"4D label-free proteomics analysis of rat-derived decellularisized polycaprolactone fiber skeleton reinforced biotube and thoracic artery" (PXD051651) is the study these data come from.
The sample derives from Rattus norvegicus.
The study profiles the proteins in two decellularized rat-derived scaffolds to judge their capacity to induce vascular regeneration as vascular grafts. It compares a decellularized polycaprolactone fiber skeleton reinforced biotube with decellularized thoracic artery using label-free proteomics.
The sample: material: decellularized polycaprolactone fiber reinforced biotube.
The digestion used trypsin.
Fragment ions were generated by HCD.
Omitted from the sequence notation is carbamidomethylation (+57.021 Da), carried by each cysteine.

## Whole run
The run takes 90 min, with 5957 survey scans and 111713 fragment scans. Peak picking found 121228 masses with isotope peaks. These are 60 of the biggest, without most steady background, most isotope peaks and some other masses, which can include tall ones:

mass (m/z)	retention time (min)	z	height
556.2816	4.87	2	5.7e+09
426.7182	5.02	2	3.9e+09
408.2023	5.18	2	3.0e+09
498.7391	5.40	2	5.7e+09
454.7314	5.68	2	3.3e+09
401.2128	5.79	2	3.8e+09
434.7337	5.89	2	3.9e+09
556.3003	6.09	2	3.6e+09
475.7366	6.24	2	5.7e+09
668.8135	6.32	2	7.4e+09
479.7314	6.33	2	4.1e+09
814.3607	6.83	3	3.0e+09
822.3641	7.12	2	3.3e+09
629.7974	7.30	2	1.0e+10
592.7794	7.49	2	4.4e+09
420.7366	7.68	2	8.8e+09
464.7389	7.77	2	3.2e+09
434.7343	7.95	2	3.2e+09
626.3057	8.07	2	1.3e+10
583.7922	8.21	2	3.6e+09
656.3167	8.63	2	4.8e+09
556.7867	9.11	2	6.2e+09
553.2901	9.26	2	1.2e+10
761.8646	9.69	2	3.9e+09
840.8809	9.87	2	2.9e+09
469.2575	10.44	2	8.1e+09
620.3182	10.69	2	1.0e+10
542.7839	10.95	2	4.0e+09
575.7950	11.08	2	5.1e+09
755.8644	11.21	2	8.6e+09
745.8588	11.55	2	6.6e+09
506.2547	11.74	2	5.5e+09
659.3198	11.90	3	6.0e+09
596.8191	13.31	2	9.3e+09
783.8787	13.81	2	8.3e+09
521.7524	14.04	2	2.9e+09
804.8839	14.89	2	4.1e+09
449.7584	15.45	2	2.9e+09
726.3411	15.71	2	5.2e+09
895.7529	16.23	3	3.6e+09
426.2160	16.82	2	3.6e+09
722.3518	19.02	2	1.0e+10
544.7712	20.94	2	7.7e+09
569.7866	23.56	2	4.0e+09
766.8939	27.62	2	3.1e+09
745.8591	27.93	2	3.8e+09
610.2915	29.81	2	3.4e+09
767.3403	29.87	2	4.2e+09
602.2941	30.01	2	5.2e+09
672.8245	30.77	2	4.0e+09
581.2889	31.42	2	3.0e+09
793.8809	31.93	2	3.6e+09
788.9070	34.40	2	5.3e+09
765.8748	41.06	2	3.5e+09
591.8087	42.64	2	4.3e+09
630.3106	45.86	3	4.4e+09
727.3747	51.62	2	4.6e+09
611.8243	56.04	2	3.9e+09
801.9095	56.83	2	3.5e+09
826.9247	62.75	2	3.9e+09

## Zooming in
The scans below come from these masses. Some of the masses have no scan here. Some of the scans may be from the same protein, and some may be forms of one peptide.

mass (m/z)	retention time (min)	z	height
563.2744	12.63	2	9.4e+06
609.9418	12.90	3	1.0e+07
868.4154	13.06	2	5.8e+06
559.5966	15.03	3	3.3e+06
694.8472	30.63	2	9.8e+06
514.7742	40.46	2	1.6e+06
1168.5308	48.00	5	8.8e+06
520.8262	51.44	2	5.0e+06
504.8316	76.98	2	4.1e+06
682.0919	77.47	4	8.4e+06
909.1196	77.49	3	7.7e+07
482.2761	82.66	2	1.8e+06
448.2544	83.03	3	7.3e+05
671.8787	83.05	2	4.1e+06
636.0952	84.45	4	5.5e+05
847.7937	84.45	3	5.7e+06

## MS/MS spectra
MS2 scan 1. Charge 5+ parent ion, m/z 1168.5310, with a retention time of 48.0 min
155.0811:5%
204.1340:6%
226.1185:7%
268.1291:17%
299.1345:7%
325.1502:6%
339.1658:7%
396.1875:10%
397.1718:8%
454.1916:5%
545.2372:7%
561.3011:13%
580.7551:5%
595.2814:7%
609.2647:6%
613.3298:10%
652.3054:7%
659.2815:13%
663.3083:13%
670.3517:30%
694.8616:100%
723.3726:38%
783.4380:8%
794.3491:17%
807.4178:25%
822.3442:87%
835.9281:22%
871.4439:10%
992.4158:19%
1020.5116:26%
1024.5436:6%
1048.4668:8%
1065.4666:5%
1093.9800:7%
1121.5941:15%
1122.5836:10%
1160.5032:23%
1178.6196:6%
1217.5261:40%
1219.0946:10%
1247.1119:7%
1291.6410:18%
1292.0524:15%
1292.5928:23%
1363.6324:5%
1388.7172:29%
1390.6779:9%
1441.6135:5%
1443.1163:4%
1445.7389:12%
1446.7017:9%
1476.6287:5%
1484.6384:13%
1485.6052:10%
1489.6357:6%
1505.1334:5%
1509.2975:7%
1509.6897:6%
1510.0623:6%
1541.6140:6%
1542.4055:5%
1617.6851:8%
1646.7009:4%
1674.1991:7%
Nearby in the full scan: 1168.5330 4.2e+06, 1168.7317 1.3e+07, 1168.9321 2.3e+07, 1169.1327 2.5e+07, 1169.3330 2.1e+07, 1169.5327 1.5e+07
Labelled peaks: none
Call: unknown

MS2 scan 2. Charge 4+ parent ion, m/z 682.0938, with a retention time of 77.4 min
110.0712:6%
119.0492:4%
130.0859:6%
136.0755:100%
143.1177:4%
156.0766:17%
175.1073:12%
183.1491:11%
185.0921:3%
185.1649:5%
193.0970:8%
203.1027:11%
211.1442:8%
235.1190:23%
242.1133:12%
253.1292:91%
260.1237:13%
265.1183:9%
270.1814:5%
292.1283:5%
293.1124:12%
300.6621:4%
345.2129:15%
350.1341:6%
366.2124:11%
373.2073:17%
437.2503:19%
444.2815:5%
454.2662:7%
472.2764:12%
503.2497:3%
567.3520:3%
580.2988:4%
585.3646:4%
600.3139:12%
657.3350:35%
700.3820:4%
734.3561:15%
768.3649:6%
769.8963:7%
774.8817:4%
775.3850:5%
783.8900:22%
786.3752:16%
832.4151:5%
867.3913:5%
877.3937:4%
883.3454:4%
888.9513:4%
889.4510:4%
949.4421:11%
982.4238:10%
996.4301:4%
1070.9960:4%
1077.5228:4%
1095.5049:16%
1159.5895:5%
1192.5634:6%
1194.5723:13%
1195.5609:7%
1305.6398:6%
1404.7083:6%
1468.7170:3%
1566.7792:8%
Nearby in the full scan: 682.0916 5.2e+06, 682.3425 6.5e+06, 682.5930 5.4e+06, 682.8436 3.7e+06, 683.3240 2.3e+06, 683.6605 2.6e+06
Labelled peaks: 136.0755 immonium Y, 253.1292 y2, 657.3350 y6, 235.1190 y2-H2O, 783.8900 b16++, 437.2503 y4, 156.0766 y1, 373.2073 b4, 786.3752 y7, 345.2129 a4, 734.3561 b15++, 260.1237 b3, 242.1133 b3-H2O, 293.1124 internal YE, 600.3139 y5, 472.2764 b5, 175.1073 a2, 203.1027 b2, 949.4421 y8, 366.2124 y3, 183.1491 internal PI-CO, 265.1183 internal YE-CO, 211.1442 internal PI, 1566.7792 b16, 454.2662 b5-H2O, 350.1341 internal YEG, 110.0712 immonium H, 768.3649 y7-H2O, 270.1814 internal GIV, 444.2815 a5, 832.4151 b17++, 292.1283 internal GYA, 775.3850 b16-NH3++, 1159.5895 y10, 889.4510 b18++ 13C, 700.3820 b7, 774.8817 b16-H2O++, 585.3646 b6, 580.2988 y10++, 300.6621 y5++, 1070.9960 y20++, 888.9513 b18++, 503.2497 internal PIYE, 185.0921 b2-H2O, 567.3520 b6-H2O
Call: TTGIVLDSGDGVTHNVPIYEGYALPH, high, 99%
Source protein: Actin, aortic smooth muscle (Acta2, P62738) (or a close relative)

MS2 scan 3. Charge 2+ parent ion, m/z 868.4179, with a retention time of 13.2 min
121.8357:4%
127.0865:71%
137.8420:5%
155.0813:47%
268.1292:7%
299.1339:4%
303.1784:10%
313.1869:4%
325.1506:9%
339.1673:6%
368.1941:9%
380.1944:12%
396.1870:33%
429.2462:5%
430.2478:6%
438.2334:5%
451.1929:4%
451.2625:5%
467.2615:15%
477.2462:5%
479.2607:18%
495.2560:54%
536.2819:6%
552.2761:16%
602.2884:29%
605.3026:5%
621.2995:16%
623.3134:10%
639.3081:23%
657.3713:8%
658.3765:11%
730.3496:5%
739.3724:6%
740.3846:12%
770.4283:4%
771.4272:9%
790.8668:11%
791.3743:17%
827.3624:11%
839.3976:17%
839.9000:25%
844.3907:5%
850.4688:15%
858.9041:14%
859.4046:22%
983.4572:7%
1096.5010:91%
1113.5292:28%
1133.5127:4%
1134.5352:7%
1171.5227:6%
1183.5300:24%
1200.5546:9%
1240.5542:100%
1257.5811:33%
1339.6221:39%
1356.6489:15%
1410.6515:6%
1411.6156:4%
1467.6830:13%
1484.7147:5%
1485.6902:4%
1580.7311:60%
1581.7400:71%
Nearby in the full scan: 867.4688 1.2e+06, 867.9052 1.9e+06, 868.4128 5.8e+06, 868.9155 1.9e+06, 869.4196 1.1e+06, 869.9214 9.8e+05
Labelled peaks: none
Call: unidentified

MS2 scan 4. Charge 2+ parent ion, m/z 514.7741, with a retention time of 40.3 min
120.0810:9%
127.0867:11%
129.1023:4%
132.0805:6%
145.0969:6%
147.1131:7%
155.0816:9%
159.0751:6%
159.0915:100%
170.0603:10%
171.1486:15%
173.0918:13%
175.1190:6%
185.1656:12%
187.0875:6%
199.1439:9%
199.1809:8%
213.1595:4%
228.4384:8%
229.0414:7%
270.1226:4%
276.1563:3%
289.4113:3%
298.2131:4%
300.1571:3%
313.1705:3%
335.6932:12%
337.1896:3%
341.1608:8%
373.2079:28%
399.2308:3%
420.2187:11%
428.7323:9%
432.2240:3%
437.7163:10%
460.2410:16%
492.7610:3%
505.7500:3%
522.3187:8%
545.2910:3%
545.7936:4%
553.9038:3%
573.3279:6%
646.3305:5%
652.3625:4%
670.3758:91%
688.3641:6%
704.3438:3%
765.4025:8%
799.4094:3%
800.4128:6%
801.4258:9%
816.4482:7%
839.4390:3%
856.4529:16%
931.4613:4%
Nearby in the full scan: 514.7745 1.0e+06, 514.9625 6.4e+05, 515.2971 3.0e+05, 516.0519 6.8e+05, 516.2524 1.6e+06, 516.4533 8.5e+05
Labelled peaks: 159.0915 immonium W, 670.3758 y6, 373.2079 y3, 856.4529 y7, 460.2410 y4, 173.0918 b2, 335.6932 y6++, 420.2187 y7-NH3++, 428.7323 y7++, 155.0816 b2-H2O, 341.1608 b3-H2O, 147.1131 y1, 145.0969 a2, 573.3279 y5, 129.1023 y1-H2O, 652.3625 y6-H2O, 839.4390 y7-NH3, 276.1563 y2
Call: ATWPLSPEK, high, 99%
Source protein: RUS family member 1 (Rusf1, Q499P8)

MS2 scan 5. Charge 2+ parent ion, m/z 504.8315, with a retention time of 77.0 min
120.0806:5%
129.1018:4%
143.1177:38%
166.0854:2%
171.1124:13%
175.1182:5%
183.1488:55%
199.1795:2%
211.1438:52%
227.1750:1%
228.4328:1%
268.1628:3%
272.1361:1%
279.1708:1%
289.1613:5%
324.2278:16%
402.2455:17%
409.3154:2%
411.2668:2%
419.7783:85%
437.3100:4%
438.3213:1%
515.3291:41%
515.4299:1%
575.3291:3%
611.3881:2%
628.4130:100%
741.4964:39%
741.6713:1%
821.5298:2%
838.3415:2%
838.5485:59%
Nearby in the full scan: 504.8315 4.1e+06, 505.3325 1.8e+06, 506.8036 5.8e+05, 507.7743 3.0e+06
Labelled peaks: 628.4130 y5, 419.7783 y7++, 838.5485 y7, 183.1488 internal PL-CO, 211.1438 internal PL, 515.3291 y4, 741.4964 y6, 143.1177 a2, 402.2455 y3, 324.2278 internal PLL, 171.1124 b2, 289.1613 y2, 175.1182 y1, 437.3100 internal PLLL, 268.1628 b3, 611.3881 y5-NH3, 821.5298 y7-NH3, 411.2668 y7-NH3++, 199.1795 internal LL-CO, 227.1750 internal LL, 272.1361 y2-NH3
Call: AVPLLLLNR, high, 99%
Source protein: Protein RoBo-1 (O55006)

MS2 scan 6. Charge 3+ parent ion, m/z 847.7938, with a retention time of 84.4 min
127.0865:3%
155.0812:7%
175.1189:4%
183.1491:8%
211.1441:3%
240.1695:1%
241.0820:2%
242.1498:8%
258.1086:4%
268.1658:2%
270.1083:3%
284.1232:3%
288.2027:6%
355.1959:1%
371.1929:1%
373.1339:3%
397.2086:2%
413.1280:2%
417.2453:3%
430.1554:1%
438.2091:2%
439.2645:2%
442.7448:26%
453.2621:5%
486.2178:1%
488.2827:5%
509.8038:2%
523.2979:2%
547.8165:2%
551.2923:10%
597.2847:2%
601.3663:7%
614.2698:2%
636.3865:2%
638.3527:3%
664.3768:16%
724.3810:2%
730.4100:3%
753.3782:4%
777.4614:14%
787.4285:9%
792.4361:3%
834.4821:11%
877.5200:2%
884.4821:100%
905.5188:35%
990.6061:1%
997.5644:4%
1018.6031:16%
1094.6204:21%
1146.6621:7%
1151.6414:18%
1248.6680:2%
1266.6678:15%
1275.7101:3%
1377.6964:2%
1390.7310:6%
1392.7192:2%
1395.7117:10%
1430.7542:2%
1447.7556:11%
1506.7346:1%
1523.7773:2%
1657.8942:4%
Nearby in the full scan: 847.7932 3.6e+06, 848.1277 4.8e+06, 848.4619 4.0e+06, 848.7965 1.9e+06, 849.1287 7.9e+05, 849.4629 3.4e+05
Labelled peaks: 884.4821 y8, 905.5188 b10, 442.7448 y8++, 1094.6204 y10, 1151.6414 y11, 1018.6031 b11, 664.3768 b7, 1266.6678 y12, 777.4614 b8, 1447.7556 b15, 834.4821 b9, 1395.7117 y13, 551.2923 b6, 787.4285 y7, 183.1491 internal PL-CO, 242.1498 internal LQ, 155.0812 internal GP, 601.3663 y5, 1146.6621 b12, 1390.7310 b14, 288.2027 y2, 488.2827 y4, 453.2621 b10++, 1657.8942 b17, 175.1189 y1, 753.3782 y14-H2O++, 997.5644 y9, 258.1086 internal QE, 1275.7101 b13, 417.2453 y3, 284.1232 internal PGE, 211.1441 internal PL, 270.1083 internal DGP, 730.4100 y6, 373.1339 internal QED, 638.3527 b13++, 127.0865 internal GP-CO, 547.8165 y10++, 509.8038 b11++, 1377.6964 y13-H2O, 877.5200 a10, 724.3810 b15++, 1523.7773 y14, 438.2091 b5, 523.2979 a6, 636.3865 a7, 268.1658 internal GPL, 1248.6680 y12-H2O, 397.2086 internal LPGE, 597.2847 internal PGELAE, 990.6061 a11, 430.1554 internal QEDG, 1506.7346 y14-NH3, 371.1929 internal LQE, 486.2178 internal LQED
Call: AATHGLILGALQEDGPLPGELAELR, high, 99%
Source protein: RUS family member 1 (Rusf1, Q499P8)

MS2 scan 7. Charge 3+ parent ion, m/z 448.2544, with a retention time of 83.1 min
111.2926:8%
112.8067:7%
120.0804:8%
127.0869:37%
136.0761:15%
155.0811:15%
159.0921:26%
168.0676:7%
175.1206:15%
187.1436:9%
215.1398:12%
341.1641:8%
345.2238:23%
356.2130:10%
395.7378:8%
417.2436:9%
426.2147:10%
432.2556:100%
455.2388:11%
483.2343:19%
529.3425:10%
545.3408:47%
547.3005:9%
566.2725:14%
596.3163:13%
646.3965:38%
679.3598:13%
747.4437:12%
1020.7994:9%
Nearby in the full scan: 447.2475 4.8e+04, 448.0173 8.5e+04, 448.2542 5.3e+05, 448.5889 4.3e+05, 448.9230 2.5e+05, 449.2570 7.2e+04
Labelled peaks: 432.2556 y4, 545.3408 y5, 646.3965 y6, 127.0869 a2, 159.0921 immonium W, 345.2238 y3, 483.2343 b5, 155.0811 b2, 175.1206 y1, 679.3598 b7-H2O, 596.3163 b6, 747.4437 y7, 215.1398 internal LT, 455.2388 a5, 426.2147 internal PWAA, 187.1436 internal LT-CO, 341.1641 b3
Call: GPWAALTTLSGLR, high, 99%
Source protein: RUS family member 1 (Rusf1, Q499P8)

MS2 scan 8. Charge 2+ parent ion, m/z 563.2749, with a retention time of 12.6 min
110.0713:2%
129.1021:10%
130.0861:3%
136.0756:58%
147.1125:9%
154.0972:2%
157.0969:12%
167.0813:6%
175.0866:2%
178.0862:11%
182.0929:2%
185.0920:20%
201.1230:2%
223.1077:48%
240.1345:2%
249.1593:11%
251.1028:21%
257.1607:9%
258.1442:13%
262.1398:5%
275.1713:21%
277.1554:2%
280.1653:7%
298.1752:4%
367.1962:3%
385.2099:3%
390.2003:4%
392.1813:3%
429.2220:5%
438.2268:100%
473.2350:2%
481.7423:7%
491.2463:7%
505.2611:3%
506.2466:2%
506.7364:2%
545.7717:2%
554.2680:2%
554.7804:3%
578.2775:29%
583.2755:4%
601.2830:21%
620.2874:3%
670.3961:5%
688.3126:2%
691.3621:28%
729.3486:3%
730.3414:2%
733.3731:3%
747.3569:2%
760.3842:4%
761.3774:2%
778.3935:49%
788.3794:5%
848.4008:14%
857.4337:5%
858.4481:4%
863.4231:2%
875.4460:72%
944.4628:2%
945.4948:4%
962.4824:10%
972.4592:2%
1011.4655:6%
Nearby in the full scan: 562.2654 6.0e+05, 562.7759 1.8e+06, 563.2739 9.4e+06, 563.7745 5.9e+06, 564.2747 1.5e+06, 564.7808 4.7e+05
Labelled peaks: 438.2268 y8++, 875.4460 y8, 136.0756 immonium Y, 778.3935 y7, 223.1077 a2, 578.2775 y5, 691.3621 y6, 251.1028 b2, 275.1713 y2, 601.2830 internal PSLSTD, 185.0920 internal SP, 258.1442 y2-NH3, 157.0969 internal SP-CO, 129.1021 y1-H2O, 962.4824 y9, 257.1607 y2-H2O, 147.1125 y1, 481.7423 y9++, 491.2463 y4, 280.1653 internal PSL-H2O, 167.0813 internal SP-H2O, 429.2220 y8-H2O++, 857.4337 y8-H2O, 760.3842 y7-H2O, 390.2003 y3, 298.1752 internal PSL, 385.2099 internal SPSL, 130.0861 y1-NH3, 473.2350 y4-H2O, 201.1230 internal SL, 554.2680 prec-H2O++, 944.4628 y9-H2O
Call: YSPSLSTDQK, high, 99%
Source protein: Protein RoBo-1 (O55006)

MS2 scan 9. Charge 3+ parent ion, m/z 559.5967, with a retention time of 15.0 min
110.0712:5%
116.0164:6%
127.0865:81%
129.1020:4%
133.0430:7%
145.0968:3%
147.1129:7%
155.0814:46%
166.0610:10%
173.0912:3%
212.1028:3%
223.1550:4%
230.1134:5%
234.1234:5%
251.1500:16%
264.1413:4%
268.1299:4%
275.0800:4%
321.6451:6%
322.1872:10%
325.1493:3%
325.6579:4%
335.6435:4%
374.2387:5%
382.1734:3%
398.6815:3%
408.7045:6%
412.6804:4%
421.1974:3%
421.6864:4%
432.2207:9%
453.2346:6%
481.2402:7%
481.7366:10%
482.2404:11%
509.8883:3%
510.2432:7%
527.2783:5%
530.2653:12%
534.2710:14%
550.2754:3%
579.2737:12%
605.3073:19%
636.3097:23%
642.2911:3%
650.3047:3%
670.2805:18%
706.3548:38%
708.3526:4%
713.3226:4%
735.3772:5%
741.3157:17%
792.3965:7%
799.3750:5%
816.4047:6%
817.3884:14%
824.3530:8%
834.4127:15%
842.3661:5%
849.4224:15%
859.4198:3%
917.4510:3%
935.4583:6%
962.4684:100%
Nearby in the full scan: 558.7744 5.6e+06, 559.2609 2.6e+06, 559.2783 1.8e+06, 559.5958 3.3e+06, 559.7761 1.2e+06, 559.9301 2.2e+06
Labelled peaks: 706.3548 y6, 605.3073 y5, 670.2805 b6, 741.3157 b7, 251.1500 b2, 834.4127 y7, 817.3884 y7-NH3, 534.2710 y4, 322.1872 b3, 824.3530 b8-H2O, 147.1129 y1, 133.0430 immonium C(cam), 935.4583 y8, 816.4047 y7-H2O, 408.7045 y7-H2O++, 374.2387 y3, 110.0712 immonium H, 842.3661 b8, 412.6804 b8-H2O++, 129.1020 y1-H2O, 421.6864 b8++, 713.3226 y13++, 335.6435 b6++, 223.1550 a2, 917.4510 y8-H2O
Call: IHAMGCATQTACNLK via the M+1 peak, high, 99%
Source protein: Protein RoBo-1 (O55006)

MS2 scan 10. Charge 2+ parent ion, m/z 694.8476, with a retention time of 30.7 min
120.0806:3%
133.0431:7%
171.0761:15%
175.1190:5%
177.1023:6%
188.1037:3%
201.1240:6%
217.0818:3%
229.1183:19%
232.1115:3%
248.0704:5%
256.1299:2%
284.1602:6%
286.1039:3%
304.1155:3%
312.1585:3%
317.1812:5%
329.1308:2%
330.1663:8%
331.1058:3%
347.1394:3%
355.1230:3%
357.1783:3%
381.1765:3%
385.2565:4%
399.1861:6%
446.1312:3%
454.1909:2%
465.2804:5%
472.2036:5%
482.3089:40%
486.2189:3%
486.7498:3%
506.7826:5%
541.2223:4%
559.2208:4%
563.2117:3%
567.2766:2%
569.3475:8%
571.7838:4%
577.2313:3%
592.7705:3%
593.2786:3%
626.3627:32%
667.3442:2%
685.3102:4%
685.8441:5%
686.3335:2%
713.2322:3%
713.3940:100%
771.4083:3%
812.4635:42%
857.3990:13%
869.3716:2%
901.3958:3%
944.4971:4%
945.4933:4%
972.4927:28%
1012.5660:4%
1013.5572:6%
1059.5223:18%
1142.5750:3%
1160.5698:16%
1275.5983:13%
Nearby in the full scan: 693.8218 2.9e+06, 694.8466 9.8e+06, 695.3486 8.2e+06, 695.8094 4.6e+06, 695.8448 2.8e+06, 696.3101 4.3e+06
Labelled peaks: 713.3940 y7, 812.4635 y8, 482.3089 y4, 626.3627 y6, 972.4927 y9, 229.1183 b2, 1059.5223 y10, 1160.5698 y11, 1275.5983 y12, 330.1663 b3, 133.0431 immonium C(cam), 399.1861 b4-H2O, 201.1240 a2, 685.8441 prec-H2O++, 175.1190 y1, 248.0704 internal SC, 465.2804 y4-NH3, 385.2565 y3, 571.7838 y11-H2O++, 559.2208 b5-H2O, 286.1039 internal DTS-H2O, 486.7498 y9++, 304.1155 internal DTS, 577.2313 b5, 312.1585 b3-H2O, 217.0818 internal DT, 347.1394 internal SCV, 686.3335 prec-NH3++
Call: IDTSCVSGSPPLR, high, 99%
Source protein: Protein RoBo-1 (O55006)

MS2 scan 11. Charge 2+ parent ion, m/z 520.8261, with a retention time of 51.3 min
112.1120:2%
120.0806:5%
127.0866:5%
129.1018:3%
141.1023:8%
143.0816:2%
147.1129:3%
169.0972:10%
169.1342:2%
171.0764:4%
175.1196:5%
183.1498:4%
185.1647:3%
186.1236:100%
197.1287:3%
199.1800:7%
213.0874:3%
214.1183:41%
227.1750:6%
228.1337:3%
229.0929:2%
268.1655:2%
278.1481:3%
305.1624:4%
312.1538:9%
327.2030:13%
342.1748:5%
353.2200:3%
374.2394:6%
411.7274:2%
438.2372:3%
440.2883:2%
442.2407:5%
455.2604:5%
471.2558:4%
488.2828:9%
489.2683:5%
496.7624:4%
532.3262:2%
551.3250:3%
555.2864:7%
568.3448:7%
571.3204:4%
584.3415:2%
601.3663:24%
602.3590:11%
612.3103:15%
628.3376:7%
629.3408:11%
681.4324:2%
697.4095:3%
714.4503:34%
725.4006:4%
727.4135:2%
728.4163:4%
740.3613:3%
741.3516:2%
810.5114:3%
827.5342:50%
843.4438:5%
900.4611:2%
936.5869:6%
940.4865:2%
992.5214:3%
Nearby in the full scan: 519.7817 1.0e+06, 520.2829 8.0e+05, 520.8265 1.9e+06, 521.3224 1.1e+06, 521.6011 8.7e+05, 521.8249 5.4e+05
Labelled peaks: 186.1236 a2, 827.5342 y7, 214.1183 b2, 714.4503 y6, 601.3663 y5, 327.2030 b3, 488.2828 y4, 199.1800 internal II-CO, 374.2394 y3, 227.1750 internal II, 455.2604 internal ILNN, 342.1748 internal LNN, 471.2558 y4-NH3, 810.5114 y7-NH3, 129.1018 y1-H2O, 147.1129 y1, 228.1337 internal LN, 584.3415 y5-NH3, 229.0929 internal NN, 440.2883 b4
Call: NVIILNNIK, high, 99%
Source protein: Protein RoBo-1 (O55006)

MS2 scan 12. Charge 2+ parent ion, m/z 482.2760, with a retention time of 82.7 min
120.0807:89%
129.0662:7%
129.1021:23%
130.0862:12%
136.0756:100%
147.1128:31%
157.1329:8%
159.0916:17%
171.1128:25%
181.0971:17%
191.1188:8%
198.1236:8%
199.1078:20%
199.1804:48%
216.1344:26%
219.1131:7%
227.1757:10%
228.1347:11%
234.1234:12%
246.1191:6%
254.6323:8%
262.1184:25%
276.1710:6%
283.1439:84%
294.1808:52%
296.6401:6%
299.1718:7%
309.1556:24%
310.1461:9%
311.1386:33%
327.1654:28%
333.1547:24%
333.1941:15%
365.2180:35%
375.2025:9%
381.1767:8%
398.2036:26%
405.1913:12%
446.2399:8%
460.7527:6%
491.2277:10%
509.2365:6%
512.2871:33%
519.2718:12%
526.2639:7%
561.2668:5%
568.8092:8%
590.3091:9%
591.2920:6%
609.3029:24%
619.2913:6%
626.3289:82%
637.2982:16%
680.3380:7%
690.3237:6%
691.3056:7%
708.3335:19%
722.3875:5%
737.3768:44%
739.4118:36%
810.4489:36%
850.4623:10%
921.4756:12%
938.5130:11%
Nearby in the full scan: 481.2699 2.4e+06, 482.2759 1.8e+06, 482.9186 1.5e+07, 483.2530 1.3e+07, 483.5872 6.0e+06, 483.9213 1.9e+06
Labelled peaks: 120.0807 immonium F, 199.1804 a2, 737.3768 y5, 147.1128 y1, 129.1021 y1-H2O, 159.0916 immonium W, 333.1941 y2, 405.1913 internal FAW, 130.0862 y1-NH3, 519.2718 y3, 850.4623 y6, 227.1757 b2, 590.3091 y4
Call: IIFAWWK, fairly high, 95%
Source protein: RUS family member 1 (Rusf1, Q499P8)

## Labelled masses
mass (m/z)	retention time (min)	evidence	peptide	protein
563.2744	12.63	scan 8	YSPSLSTDQK	Protein RoBo-1 (O55006)
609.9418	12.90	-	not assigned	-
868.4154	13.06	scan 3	not assigned	-
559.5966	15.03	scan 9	IHAMGCATQTACNLK via the M+1 peak	Protein RoBo-1 (O55006)
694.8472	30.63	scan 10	IDTSCVSGSPPLR	Protein RoBo-1 (O55006)
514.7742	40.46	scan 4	ATWPLSPEK	Rusf1
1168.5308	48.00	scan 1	not assigned	-
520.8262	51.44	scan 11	NVIILNNIK	Protein RoBo-1 (O55006)
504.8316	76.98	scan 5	AVPLLLLNR	Protein RoBo-1 (O55006)
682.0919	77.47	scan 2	TTGIVLDSGDGVTHNVPIYEGYALPH	Acta2 (or a close relative)
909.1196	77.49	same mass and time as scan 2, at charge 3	TTGIVLDSGDGVTHNVPIYEGYALPH	Acta2 (or a close relative)
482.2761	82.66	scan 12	IIFAWWK	Rusf1
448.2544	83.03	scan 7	GPWAALTTLSGLR	Rusf1
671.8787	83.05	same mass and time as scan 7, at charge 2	GPWAALTTLSGLR	Rusf1
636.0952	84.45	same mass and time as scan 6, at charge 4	AATHGLILGALQEDGPLPGELAELR	Rusf1
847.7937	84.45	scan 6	AATHGLILGALQEDGPLPGELAELR	Rusf1

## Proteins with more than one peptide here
- Scans 4, 6, 7 and 12: 4 peptides of RUS family member 1 (Rusf1, Q499P8). These scans cover residues 60-72, 145-151, 379-403 and 455-463 of its 466 residues.
- Scans 5, 8, 9, 10 and 11: 5 peptides of Protein RoBo-1 (O55006). These scans cover residues 61-69 and 166-212 of its 240 residues.